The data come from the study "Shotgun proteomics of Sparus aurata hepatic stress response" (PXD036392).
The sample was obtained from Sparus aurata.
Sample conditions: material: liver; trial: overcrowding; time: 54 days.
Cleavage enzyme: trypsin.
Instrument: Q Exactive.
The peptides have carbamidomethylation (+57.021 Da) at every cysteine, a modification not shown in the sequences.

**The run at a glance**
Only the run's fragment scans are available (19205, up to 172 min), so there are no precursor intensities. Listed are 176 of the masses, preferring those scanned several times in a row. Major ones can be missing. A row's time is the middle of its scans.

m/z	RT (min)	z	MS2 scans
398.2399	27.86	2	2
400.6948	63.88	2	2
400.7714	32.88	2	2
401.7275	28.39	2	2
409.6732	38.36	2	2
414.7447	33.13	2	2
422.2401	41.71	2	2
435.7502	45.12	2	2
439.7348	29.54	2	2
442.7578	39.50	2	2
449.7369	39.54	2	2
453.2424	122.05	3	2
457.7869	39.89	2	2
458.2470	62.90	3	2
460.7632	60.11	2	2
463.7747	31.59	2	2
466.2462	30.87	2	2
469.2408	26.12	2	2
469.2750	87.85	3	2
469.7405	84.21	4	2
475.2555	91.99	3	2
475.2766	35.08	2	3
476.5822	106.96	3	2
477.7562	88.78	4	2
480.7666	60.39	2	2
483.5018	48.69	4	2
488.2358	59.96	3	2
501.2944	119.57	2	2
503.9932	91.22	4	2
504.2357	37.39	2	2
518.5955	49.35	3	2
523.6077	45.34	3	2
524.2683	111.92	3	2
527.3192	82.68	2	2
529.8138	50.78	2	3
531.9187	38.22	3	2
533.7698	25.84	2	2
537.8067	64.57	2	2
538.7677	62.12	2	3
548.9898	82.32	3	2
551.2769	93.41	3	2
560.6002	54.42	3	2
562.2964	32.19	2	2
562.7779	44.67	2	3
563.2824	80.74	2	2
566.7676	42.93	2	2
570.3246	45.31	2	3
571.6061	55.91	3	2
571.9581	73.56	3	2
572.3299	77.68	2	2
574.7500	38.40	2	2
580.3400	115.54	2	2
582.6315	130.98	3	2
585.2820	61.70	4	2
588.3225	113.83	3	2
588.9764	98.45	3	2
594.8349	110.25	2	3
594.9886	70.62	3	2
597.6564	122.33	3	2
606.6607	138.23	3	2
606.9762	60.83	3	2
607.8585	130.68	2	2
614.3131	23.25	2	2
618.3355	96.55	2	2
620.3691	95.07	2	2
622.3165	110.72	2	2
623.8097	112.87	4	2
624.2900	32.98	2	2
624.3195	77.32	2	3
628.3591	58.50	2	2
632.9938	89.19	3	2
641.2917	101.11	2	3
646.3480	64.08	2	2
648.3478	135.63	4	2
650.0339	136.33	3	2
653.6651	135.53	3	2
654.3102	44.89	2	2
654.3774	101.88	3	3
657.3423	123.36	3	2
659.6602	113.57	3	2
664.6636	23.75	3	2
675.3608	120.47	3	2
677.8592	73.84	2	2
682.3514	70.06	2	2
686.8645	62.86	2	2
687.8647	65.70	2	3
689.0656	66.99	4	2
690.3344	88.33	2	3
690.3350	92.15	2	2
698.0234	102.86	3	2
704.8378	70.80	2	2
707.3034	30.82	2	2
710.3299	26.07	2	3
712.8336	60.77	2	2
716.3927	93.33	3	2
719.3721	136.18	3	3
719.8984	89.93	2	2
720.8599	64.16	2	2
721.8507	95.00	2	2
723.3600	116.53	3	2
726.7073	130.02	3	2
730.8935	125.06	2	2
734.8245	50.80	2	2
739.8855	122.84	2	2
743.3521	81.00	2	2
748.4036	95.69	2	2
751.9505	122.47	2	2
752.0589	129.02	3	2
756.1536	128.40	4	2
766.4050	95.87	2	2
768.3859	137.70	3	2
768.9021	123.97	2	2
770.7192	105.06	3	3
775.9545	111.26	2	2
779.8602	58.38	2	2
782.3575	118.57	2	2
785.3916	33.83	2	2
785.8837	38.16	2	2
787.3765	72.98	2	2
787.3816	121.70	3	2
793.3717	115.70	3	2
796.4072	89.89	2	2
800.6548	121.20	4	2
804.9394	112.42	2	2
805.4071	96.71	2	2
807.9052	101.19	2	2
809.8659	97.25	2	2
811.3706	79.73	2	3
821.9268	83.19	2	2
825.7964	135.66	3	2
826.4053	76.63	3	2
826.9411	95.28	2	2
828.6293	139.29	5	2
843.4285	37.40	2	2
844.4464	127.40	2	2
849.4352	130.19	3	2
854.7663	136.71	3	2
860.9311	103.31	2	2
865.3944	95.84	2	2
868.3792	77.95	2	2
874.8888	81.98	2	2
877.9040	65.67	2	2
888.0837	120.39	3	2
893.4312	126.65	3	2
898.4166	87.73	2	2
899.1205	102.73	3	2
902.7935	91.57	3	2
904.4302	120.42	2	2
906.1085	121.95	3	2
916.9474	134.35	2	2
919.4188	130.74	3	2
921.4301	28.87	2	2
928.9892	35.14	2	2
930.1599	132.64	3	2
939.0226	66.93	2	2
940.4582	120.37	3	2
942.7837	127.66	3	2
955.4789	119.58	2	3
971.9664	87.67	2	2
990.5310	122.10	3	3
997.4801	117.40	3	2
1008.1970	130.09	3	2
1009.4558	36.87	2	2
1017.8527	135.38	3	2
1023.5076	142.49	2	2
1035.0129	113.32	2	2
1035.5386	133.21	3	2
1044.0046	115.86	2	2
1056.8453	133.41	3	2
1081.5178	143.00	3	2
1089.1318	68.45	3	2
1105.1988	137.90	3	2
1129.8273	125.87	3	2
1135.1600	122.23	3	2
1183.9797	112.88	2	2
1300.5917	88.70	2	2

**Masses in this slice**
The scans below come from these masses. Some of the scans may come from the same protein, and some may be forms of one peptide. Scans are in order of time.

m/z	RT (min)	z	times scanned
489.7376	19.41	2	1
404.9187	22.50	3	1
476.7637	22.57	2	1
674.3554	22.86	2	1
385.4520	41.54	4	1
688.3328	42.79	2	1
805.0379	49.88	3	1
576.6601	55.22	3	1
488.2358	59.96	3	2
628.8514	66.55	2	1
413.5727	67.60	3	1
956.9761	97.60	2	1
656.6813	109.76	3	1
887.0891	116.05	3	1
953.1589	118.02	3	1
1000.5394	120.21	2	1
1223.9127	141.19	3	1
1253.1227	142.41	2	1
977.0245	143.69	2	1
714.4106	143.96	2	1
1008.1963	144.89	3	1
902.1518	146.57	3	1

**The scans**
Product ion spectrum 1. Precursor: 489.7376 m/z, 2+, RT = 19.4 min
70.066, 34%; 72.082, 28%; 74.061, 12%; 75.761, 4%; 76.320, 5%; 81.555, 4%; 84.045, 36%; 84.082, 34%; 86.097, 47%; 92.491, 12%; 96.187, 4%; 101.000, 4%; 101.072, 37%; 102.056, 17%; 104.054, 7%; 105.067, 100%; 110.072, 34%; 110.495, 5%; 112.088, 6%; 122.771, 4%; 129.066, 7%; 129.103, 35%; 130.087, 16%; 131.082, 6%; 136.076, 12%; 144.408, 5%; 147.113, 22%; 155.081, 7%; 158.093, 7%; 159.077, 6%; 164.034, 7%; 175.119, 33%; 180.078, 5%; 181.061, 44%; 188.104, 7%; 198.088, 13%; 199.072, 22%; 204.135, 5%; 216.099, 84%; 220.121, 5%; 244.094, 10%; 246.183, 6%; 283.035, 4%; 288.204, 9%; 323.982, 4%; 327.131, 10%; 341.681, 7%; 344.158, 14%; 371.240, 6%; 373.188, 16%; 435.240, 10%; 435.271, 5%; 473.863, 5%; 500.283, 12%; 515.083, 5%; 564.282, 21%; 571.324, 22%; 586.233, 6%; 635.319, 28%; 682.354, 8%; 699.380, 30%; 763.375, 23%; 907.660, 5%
Peptide matches:
1) SQQAEM[Oxidation]IR	99%
From: SH3 domain-binding glutamic acid-rich-like protein 3 (SH3BGRL3, A0A671UPA4)
Peak assignments: y_1 175.119 | y_2 288.204 | y_3 435.240 | y_4 564.282 | y_5 635.319 | y_6 763.375 | b_2 216.099 | b_3 344.158 | y_1-NH3 158.093 | y_3-CH4SO 371.240 | y_4-CH4SO 500.283 | y_5-CH4SO 571.324 | y_6-CH4SO 699.380 | y_6-H2O++ 373.188 | b_2-H2O 198.088 | b_2-NH3 199.072 | b_3-NH3 327.131 | a_2 188.104 | immonium E-H2O 84.045 | immonium L/I 86.097 | immonium Q 101.072 | immonium E 102.056 | immonium M 104.054 | immonium R-NH3 112.088

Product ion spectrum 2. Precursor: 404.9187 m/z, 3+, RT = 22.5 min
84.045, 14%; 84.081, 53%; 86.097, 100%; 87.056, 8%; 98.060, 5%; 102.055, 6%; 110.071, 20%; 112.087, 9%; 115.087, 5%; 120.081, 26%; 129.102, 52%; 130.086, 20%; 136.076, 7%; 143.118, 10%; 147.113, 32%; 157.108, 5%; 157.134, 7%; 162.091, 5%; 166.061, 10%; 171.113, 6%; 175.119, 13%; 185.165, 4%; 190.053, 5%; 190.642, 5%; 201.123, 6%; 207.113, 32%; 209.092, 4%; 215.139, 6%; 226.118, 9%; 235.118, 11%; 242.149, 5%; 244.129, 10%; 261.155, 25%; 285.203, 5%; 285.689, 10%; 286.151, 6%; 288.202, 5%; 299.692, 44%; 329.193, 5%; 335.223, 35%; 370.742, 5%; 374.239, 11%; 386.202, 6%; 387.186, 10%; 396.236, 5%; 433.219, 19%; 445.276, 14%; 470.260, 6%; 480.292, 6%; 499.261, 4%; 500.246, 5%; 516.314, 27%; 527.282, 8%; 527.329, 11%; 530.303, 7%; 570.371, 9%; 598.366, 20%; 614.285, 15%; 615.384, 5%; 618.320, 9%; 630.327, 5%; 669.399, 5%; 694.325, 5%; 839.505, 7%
Peptide matches:
1) RKLEAVAAINK	99%
From: IQ motif containing GTPase activating protein 2 (IQGAP2, A0A671TM12)
Peak assignments: y_1 147.113 | y_2 261.155 | y_3 374.239 | y_4 445.276 | y_5 516.314 | y_6 615.384 | b_2 285.203 | b_4 527.329 | b_5 598.366 | b_8 839.505 | y_1-H2O 129.102 | y_1-NH3 130.086 | y_2-NH3 244.129 | b_3-H2O++ 190.642 | a_5 570.371 | AVA internal 242.149 | immonium E-H2O 84.045 | immonium K-NH3 84.081 | immonium L/I 86.097 | immonium N 87.056 | immonium E 102.055 | immonium R-NH3 112.087

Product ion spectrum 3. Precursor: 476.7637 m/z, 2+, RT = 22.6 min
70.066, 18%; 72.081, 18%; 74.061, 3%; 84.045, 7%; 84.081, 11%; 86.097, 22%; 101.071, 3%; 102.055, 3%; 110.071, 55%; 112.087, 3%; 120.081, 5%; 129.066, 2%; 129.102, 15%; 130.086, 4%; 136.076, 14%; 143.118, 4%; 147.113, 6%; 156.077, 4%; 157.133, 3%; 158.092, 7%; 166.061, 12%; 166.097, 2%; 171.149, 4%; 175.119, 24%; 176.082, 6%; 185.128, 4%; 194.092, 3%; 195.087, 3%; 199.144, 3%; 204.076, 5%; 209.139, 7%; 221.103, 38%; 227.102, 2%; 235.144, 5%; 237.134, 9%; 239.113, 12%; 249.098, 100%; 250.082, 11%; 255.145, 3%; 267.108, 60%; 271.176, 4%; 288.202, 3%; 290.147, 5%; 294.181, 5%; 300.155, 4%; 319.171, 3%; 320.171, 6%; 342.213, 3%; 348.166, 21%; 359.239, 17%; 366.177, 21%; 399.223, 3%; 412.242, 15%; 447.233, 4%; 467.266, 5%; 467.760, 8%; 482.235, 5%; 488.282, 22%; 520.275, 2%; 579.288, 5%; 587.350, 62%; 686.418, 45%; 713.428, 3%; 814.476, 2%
Peptide matches:
1) EHVVEALR	99%
From: Ribosomal protein L10 (RPL10L, A0A671XXB7)
Peak assignments: y_1 175.119 | y_2 288.202 | y_3 359.239 | y_4 488.282 | y_5 587.350 | y_5++ 294.181 | y_6 686.418 | y_7++ 412.242 | b_2 267.108 | b_3 366.177 | y_1-NH3 158.092 | y_2-NH3 271.176 | y_3-NH3 342.213 | b_2-H2O 249.098 | b_3-H2O 348.166 | b_4-H2O 447.233 | a_1 102.055 | a_2 239.113 | precursor-H2O++ 467.760 | AL-CO internal 157.133 | VV-CO internal 171.149 | AL internal 185.128 | VV internal 199.144 | HV-CO internal 209.139 | HV internal 237.134 | VEA internal 300.155 | VVEA internal 399.223 | immonium V 72.081 | immonium E-H2O 84.045 | immonium L/I 86.097 | immonium H 110.071 | immonium R-NH3 112.087

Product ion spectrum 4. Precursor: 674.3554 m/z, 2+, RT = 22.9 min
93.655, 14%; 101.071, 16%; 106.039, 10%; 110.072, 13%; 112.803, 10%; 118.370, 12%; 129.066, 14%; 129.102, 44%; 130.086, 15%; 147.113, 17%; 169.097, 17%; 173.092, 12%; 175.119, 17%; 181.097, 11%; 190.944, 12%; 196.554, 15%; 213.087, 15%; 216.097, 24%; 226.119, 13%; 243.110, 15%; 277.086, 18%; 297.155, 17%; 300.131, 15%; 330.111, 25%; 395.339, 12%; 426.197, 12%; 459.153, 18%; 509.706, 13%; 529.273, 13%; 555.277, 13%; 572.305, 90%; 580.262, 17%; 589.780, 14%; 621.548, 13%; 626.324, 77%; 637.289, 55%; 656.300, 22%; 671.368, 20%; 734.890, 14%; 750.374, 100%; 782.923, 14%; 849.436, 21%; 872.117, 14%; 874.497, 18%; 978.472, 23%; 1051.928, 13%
Peptide matches: none found

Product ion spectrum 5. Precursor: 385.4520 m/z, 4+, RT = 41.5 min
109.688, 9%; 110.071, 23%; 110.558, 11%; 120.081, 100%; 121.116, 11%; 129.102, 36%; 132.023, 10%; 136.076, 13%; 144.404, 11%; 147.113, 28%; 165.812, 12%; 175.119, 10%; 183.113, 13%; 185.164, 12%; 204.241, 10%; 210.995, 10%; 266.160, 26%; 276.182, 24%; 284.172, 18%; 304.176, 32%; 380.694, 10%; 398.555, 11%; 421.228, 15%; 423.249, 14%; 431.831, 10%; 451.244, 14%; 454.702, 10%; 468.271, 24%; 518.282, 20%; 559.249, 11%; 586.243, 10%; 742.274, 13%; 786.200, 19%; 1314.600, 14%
Peptide matches:
1) RFFQDEVVPHHK	99%
From: Long-chain specific acyl-CoA dehydrogenase, mitochondrial (ACADL, A0A671WYB1)
Peak assignments: y_1 147.113 | y_2 284.172 | y_3 421.228 | y_4 518.282 | b_2 304.176 | b_3 451.244 | y_1-H2O 129.102 | y_2-H2O 266.160 | a_2 276.182 | a_3 423.249 | immonium H 110.071 | immonium F 120.081

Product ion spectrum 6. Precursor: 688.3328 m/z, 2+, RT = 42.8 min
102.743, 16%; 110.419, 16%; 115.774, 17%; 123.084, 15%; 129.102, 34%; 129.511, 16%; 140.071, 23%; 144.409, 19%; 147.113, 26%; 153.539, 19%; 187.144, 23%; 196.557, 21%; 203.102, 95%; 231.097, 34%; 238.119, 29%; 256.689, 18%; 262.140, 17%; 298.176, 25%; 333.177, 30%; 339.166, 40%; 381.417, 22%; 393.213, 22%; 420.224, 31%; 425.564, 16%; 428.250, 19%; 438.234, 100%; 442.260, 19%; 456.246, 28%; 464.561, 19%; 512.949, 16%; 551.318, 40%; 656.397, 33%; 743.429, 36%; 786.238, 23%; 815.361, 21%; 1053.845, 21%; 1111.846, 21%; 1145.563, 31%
Peptide matches:
1) TEDGTESPLIADK	99%
From: Inter-alpha-trypsin inhibitor heavy chain H3 (ITIH3, A0A671VC43)
Peak assignments: y_1 147.113 | y_2 262.140 | y_3 333.177 | y_6 656.397 | y_7 743.429 | y_11 1145.563 | b_2 231.097 | y_1-H2O 129.102 | y_4-H2O 428.250 | a_2 203.102 | SPL internal 298.176

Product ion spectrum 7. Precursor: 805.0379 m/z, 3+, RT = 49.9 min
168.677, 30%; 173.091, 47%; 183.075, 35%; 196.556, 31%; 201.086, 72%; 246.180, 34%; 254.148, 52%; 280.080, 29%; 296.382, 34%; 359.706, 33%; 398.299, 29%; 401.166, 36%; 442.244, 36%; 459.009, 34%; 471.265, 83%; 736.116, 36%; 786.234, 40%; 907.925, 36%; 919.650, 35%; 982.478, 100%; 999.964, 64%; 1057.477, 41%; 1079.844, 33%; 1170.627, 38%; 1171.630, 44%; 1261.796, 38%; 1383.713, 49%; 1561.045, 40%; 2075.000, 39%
Peptide matches:
1) EAVDGEDNSNPDPQKDDVIEVK	60%
2) another sequence or form	40%
From: Nucleolin-like (LOC115573135, A0A671XDQ5), if the peptide is right
Peak assignments: y_2 246.180 | y_10 1170.627 | y_18++ 999.964 | y_19++ 1057.477 | b_2 201.086 | b_2-H2O 183.075 | a_2 173.091 | VDGE internal 401.166 | y_10 M+1 1171.630

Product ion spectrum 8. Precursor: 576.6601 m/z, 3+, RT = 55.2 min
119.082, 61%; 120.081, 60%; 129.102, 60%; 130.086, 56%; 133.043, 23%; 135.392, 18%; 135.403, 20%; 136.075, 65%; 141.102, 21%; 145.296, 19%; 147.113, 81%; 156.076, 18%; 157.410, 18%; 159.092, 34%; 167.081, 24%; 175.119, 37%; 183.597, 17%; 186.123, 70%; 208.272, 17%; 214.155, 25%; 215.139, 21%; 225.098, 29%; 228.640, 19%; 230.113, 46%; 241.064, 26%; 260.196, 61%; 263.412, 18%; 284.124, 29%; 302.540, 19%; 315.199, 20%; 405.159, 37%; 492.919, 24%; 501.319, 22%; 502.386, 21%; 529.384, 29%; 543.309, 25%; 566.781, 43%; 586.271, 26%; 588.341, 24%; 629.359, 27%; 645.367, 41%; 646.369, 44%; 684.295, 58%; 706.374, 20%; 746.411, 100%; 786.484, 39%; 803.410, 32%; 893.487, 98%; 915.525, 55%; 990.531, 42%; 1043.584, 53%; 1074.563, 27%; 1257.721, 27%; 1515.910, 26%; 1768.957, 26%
Peptide matches:
1) TQQITLQEQEIIRK	99%
From: Flotillin (FLOT1, A0A671YMW0)
Peak assignments: y_1 147.113 | y_4 529.384 | y_6 786.484 | y_7 915.525 | y_8 1043.584 | y_10 1257.721 | y_10++ 629.359 | b_2 230.113 | y_1-H2O 129.102 | y_1-NH3 130.086

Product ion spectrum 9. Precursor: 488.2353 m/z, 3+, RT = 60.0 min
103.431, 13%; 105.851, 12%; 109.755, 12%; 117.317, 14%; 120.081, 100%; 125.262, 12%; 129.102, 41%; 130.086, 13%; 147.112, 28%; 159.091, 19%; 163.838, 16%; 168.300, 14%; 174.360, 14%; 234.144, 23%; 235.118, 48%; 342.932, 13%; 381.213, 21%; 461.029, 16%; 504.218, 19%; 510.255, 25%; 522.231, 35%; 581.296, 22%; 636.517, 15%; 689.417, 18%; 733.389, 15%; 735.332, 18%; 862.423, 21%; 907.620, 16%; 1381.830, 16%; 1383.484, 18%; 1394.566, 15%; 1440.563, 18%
Peptide matches:
1) HPEASVNFAEFSK	99%
From: High mobility group-T protein-like (LOC115594324, A0A671YGC2)
Peak assignments: y_1 147.112 | y_2 234.144 | y_3 381.213 | y_4 510.255 | y_5 581.296 | b_2 235.118 | b_5 522.231 | y_1-H2O 129.102 | y_1-NH3 130.086 | b_5-H2O 504.218 | immonium F 120.081

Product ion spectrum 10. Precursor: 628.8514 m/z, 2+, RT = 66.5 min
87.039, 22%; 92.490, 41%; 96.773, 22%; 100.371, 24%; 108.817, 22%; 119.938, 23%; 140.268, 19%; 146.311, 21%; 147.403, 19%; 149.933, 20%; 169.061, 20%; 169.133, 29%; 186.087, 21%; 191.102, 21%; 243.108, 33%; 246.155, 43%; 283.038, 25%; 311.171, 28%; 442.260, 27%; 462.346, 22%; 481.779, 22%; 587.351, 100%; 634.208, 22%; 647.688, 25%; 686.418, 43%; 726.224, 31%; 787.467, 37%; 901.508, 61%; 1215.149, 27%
Peptide matches:
1) ANGLNTVVLEAR	99%
From: Amine oxidase (mao, A0A671TPY8)
Peak assignments: y_2 246.155 | y_5 587.351 | y_6 686.418 | y_7 787.467 | y_8 901.508 | b_2 186.087 | b_3 243.108 | b_2-NH3 169.061

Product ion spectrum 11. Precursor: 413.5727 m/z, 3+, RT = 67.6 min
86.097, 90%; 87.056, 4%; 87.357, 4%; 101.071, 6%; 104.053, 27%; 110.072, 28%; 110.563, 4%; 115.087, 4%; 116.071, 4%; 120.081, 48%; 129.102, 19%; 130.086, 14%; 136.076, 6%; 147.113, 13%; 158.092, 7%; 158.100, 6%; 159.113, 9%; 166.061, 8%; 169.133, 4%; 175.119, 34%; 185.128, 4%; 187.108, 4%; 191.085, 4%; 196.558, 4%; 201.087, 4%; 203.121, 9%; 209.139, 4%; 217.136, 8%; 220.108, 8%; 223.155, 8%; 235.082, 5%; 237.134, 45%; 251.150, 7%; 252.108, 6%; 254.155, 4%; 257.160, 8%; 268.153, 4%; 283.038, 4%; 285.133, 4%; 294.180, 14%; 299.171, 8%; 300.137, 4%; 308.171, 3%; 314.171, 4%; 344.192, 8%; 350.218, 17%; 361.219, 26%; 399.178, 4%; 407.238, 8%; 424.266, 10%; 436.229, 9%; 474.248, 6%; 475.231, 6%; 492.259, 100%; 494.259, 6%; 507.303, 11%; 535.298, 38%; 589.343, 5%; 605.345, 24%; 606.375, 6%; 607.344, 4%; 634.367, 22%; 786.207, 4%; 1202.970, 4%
Peptide matches:
1) VHIGQVIMSVR	99%
From: Ribosomal protein L10 (RPL10L, A0A671XXB7)
Peak assignments: y_1 175.119 | y_3 361.219 | y_4 492.259 | y_5 605.345 | b_2 237.134 | b_3 350.218 | b_4 407.238 | b_5 535.298 | b_5++ 268.153 | b_6 634.367 | y_1-NH3 158.092 | y_2-NH3 257.160 | y_3-NH3 344.192 | y_4-H2O 474.248 | y_4-NH3 475.231 | a_2 209.139 | a_5 507.303 | a_6 606.375 | SV-CO internal 159.113 | SV internal 187.108 | HI-CO internal 223.155 | HI internal 251.150 | IGQ internal 299.171 | HIG internal 308.171 | HIGQ internal 436.229 | immonium L/I 86.097 | immonium Q 101.071 | immonium M 104.053 | immonium H 110.072

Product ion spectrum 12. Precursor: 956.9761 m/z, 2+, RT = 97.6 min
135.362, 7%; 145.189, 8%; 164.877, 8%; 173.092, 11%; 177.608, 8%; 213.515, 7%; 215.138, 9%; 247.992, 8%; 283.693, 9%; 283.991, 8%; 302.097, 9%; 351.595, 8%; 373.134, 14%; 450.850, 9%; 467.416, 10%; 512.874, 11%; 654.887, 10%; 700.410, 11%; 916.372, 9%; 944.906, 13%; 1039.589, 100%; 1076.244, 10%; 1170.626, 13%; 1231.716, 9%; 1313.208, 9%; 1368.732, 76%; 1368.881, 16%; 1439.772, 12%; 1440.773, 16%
Peptide matches:
1) TADADAPTMPLEGAVQAVR	90%
From: MICOS complex subunit MIC60 (IMMT, A0A671VUM2)
Peak assignments: y_7 700.410 | y_10 1039.589 | y_11 1170.626 | y_13 1368.732 | y_14 1439.772 | b_2 173.092 | DAD internal 302.097 | ADAD internal 373.134 | y_14 M+1 1440.773

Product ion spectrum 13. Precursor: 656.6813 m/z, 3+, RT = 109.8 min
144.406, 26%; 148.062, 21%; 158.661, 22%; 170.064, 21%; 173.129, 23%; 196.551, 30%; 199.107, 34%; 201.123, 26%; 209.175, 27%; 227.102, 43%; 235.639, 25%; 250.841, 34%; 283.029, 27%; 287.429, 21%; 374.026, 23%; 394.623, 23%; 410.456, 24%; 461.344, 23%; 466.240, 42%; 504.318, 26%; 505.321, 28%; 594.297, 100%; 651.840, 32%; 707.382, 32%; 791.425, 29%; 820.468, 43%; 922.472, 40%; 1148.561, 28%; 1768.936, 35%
Peptide matches:
1) HTQVQILPEMGETPLFK	90%
From: Gelsolin (GSN, A0A671YZN2)
Peak assignments: y_4 504.318 | y_7 791.425 | y_8 922.472 | y_10 1148.561 | b_4 466.240 | b_5 594.297 | b_6 707.382 | b_7 820.468

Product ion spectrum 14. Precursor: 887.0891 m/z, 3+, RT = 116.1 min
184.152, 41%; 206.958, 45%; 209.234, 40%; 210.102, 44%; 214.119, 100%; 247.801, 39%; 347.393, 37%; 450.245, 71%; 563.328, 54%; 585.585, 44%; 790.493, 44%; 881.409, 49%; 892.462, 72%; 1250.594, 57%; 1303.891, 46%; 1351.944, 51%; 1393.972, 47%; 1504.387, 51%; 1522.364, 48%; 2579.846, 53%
Peptide matches:
1) NVVNGQPQSNWWDNQSNQIAFGR	60%
2) another sequence or form	40%
From: Alpha-amylase (LOC115571918, A0A671YDE8), if the peptide is right
Peak assignments: y_4 450.245 | y_5 563.328 | y_8 892.462 | b_2 214.119 | precursor-NH3+++ 881.409

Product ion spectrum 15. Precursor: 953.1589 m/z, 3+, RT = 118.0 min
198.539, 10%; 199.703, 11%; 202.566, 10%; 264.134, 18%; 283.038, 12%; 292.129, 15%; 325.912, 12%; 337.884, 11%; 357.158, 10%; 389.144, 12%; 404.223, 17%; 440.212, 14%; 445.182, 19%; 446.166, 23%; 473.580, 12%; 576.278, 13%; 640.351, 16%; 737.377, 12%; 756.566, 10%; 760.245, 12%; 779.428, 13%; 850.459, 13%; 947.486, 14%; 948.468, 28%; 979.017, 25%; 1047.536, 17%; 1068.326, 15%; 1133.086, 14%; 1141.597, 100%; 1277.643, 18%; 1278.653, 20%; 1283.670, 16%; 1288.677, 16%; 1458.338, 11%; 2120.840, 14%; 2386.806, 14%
Peptide matches:
1) QYNGIPLDGRPMNIQLVTSQIDTQR	90%
From: Aly/REF export factor (ALYREF, A0A671YM08)
Peak assignments: y_3 404.223 | y_8 948.468 | y_9 1047.536 | y_11 1288.677 | y_17++ 979.017 | y_20++ 1141.597 | y_23++ 1283.670 | b_2 292.129 | b_5 576.278 | y_20-NH3++ 1133.086 | b_3-NH3 389.144 | b_4-H2O 445.182 | b_4-NH3 446.166 | a_2 264.134 | precursor-NH3+++ 947.486

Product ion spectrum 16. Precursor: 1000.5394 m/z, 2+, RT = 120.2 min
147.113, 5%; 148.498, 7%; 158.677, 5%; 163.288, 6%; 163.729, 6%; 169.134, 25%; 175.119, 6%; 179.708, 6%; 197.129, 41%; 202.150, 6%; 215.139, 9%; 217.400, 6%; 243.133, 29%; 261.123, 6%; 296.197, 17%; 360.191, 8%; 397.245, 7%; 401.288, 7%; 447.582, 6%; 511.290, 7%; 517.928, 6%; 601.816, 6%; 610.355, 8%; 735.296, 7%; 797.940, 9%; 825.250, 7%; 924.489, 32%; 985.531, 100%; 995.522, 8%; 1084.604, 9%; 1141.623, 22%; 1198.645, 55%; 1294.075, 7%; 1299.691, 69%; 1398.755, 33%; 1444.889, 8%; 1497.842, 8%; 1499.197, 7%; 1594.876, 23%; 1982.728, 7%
Peptide matches:
1) ELYPVVTGGVPETQELLR	99%
From: Aldehyde dehydrogenase (aldh3a2b, A0A671W9Z7)
Peak assignments: y_1 175.119 | y_3 401.288 | y_8 985.531 | y_9 1084.604 | y_10 1141.623 | y_11 1198.645 | y_12 1299.691 | y_13 1398.755 | y_14 1497.842 | y_15 1594.876 | y_15++ 797.940 | b_2 243.133 | a_2 215.139 | PV-CO internal 169.134 | PV internal 197.129 | YP internal 261.123 | PVV internal 296.197 | YPV internal 360.191 | PVVT internal 397.245 | PVVTGG internal 511.290

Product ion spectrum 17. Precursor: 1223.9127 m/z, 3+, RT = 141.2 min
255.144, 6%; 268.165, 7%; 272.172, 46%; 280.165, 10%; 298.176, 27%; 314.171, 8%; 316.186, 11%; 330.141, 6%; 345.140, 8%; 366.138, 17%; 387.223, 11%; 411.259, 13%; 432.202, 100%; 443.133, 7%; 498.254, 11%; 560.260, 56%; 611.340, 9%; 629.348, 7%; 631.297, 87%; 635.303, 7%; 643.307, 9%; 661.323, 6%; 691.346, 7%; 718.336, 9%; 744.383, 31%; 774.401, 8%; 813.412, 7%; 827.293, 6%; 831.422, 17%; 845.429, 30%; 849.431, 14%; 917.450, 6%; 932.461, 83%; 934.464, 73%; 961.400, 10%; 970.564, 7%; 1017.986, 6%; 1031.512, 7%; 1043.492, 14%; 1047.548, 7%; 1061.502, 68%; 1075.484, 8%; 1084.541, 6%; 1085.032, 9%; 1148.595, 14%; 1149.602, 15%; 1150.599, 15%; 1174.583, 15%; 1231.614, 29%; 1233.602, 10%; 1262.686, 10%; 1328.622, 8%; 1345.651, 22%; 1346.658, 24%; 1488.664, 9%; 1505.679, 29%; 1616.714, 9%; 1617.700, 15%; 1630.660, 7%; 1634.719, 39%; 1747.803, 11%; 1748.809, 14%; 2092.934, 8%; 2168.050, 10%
Peptide matches:
1) ITTIAEYGIGSGQTWTDQIECNGLESTLAQCPR	99%
From: a variant or close relative of Soluble scavenger receptor cysteine-rich domain-containing protein SSC5D (LOC115573554, A0A671VY82)
Peak assignments: y_2 272.172 | y_3 432.202 | y_4 560.260 | y_5 631.297 | y_6 744.383 | y_7 845.429 | y_8 932.461 | y_9 1061.502 | y_10 1174.583 | y_11 1231.614 | y_12 1345.651 | y_13 1505.679 | y_14 1634.719 | y_15 1747.803 | b_3 316.186 | b_6 629.348 | b_8 849.431 | y_2-NH3 255.144 | y_9-H2O 1043.492 | y_12-NH3 1328.622 | y_13-NH3 1488.664 | y_14-H2O 1616.714 | y_14-NH3 1617.700 | b_3-H2O 298.176 | b_4-H2O 411.259 | b_6-H2O 611.340 | b_7-H2O 774.401 | b_8-H2O 831.422 | IAE internal 314.171 | GSGQ internal 330.141 | TDQ internal 345.140 | TTIA internal 387.223 | y_12 M+1 1346.658 | y_15 M+1 1748.809

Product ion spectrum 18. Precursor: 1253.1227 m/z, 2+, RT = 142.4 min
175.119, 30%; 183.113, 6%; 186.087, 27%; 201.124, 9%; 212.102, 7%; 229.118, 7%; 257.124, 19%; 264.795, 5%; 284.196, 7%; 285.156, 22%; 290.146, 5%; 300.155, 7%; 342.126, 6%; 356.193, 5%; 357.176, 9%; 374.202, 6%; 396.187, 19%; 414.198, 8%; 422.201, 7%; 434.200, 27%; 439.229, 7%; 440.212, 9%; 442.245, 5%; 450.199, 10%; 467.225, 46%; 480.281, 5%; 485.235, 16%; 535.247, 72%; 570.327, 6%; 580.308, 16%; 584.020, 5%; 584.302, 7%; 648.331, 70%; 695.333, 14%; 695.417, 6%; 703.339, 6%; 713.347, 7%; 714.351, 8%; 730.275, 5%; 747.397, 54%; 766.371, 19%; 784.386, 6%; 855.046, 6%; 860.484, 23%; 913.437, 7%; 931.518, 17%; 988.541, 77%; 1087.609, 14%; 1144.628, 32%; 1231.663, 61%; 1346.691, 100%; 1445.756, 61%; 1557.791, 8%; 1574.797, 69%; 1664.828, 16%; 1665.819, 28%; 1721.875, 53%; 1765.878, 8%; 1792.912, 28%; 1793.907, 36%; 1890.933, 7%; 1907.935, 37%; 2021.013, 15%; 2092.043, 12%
Peptide matches:
1) EVGQALDAFEVDSGVGAIVITGSDR	99%
From: Enoyl-CoA hydratase, mitochondrial (ECH, M9P050)
Peak assignments: y_1 175.119 | y_2 290.146 | y_4 434.200 | y_5 535.247 | y_6 648.331 | y_7 747.397 | y_8 860.484 | y_9 931.518 | y_10 988.541 | y_11 1087.609 | y_12 1144.628 | y_13 1231.663 | y_14 1346.691 | y_15 1445.756 | y_16 1574.797 | y_17 1721.875 | y_18 1792.912 | y_19 1907.935 | y_20 2021.013 | y_21 2092.043 | b_2 229.118 | b_4 414.198 | b_5 485.235 | b_7 713.347 | b_8 784.386 | b_4-H2O 396.187 | b_5-H2O 467.225 | b_6-H2O 580.308 | b_7-H2O 695.333 | b_8-H2O 766.371 | b_9-H2O 913.437 | a_2 201.124 | GQ internal 186.087 | GQA internal 257.124 | AIV internal 284.196 | VGQ internal 285.156 | ALD internal 300.155 | VGQA internal 356.193 | y_18 M+1 1793.907

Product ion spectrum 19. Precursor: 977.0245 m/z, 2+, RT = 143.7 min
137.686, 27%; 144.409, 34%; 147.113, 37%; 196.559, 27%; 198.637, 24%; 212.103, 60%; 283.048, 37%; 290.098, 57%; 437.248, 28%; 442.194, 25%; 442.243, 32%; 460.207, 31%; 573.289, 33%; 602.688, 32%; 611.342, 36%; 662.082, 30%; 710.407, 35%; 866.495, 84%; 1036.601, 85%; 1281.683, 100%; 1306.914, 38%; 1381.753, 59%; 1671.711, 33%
Peptide matches:
1) VASSDLVNMGIGVVSYTLK	90%
From: Flotillin (FLOT1, A0A671YMW0)
Peak assignments: y_1 147.113 | y_5 611.342 | y_6 710.407 | y_8 866.495 | y_10 1036.601 | y_12 1281.683 | b_5 460.207 | b_6 573.289 | b_5-H2O 442.194 | SSD internal 290.098

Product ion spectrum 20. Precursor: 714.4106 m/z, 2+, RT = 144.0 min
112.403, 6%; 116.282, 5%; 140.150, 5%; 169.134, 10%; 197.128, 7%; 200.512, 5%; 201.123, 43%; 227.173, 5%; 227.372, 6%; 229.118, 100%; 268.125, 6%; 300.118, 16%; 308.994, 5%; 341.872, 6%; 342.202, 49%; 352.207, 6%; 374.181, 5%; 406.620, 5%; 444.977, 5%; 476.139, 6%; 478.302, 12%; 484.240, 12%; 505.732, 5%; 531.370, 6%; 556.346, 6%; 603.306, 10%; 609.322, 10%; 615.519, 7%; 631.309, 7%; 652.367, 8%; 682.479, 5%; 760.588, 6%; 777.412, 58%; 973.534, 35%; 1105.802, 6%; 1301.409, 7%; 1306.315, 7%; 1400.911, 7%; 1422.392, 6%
Peptide matches:
1) DLLLPVPSDLAFK	90%
From: Peroxisomal succinyl-coenzyme A thioesterase-like (LOC115586658, A0A671YKR2)
Peak assignments: y_4 478.302 | y_7 777.412 | y_9 973.534 | b_2 229.118 | b_3 342.202 | a_2 201.123 | PV-CO internal 169.134 | PV internal 197.128 | LL internal 227.173 | PSD internal 300.118 | PSDLA internal 484.240 | PVPSDL internal 609.322 | PSDLAF internal 631.309

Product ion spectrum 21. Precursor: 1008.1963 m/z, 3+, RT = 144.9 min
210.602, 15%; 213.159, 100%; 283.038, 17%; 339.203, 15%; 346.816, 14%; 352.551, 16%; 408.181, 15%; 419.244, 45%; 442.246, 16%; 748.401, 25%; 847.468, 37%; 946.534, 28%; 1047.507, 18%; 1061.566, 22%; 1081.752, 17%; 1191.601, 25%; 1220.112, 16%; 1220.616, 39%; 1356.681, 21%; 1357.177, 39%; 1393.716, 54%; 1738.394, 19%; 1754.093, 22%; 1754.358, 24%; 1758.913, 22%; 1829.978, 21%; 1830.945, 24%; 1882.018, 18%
Peptide matches:
1) VLVSGQGPVEEVAHNLGFQDVVTIDMLR	90%
From: Haloacid dehalogenase-like hydrolase domain-containing 5 (HDHD5, A0A671U0D4)
Peak assignments: y_3 419.244 | y_6 748.401 | y_7 847.468 | y_8 946.534 | y_9 1061.566 | y_12 1393.716 | y_21++ 1191.601 | y_22++ 1220.112 | b_2 213.159 | y_22++ M+1 1220.616

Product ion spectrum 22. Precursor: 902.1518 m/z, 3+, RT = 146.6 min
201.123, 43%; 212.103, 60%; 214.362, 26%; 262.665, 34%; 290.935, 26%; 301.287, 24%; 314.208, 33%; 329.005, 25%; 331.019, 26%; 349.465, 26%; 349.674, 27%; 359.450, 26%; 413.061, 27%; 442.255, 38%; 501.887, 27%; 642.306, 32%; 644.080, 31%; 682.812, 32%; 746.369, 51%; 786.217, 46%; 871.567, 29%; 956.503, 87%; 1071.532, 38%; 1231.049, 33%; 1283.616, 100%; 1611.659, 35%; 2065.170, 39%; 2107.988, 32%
Peptide matches:
1) TVLLSIQALLSAPNPDDPLANDVAEK	60%
2) another sequence or form	40%
From: Ubiquitin conjugating enzyme E2 N like (gene/pseudogene) (UBE2N, A0A671XIG3), if the peptide is right
Peak assignments: y_7 746.369 | y_9 956.503 | y_10 1071.532 | y_12 1283.616 | y_12++ 642.306 | b_2 201.123 | b_3 314.208

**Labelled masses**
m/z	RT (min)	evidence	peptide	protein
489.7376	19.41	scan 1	SQQAEM[Oxidation]IR	SH3BGRL3
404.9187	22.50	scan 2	RKLEAVAAINK	IQGAP2
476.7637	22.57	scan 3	EHVVEALR	RPL10L
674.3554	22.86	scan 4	no label	-
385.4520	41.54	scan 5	RFFQDEVVPHHK	ACADL
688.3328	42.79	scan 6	TEDGTESPLIADK	ITIH3
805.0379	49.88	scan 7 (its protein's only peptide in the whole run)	EAVDGEDNSNPDPQKDDVIEVK (uncertain)	Nucleolin-like (A0A671XDQ5), if the peptide is right (rests on one peptide)
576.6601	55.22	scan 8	TQQITLQEQEIIRK	FLOT1
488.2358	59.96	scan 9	HPEASVNFAEFSK	High mobility group-T protein-like (A0A671YGC2)
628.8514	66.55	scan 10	ANGLNTVVLEAR	mao
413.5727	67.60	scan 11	VHIGQVIMSVR	RPL10L
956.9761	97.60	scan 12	TADADAPTMPLEGAVQAVR	IMMT
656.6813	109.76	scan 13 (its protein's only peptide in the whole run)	HTQVQILPEMGETPLFK	GSN (rests on one peptide)
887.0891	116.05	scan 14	NVVNGQPQSNWWDNQSNQIAFGR (uncertain)	Alpha-amylase (A0A671YDE8), if the peptide is right
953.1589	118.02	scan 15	QYNGIPLDGRPMNIQLVTSQIDTQR	ALYREF
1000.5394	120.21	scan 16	ELYPVVTGGVPETQELLR	aldh3a2b
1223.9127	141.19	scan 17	ITTIAEYGIGSGQTWTDQIECNGLESTLAQCPR	a variant or close relative of Soluble scavenger receptor cysteine-rich domain-containing protein SSC5D (A0A671VY82)
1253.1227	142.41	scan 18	EVGQALDAFEVDSGVGAIVITGSDR	ECH
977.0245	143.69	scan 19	VASSDLVNMGIGVVSYTLK	FLOT1
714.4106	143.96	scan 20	DLLLPVPSDLAFK	Peroxisomal succinyl-coenzyme A thioesterase-like (A0A671YKR2)
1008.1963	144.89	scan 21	VLVSGQGPVEEVAHNLGFQDVVTIDMLR	HDHD5
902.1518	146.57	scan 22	TVLLSIQALLSAPNPDDPLANDVAEK (uncertain)	UBE2N, if the peptide is right

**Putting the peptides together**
- Scans 3 and 11: 2 peptides of Ribosomal protein L10 (RPL10L, A0A671XXB7). These scans cover residues 129-139 and 146-153 of its 215 residues.
- Scans 8 and 19: 2 peptides of Flotillin (FLOT1, A0A671YMW0). These scans cover residues 134-152 and 262-275 of its 427 residues.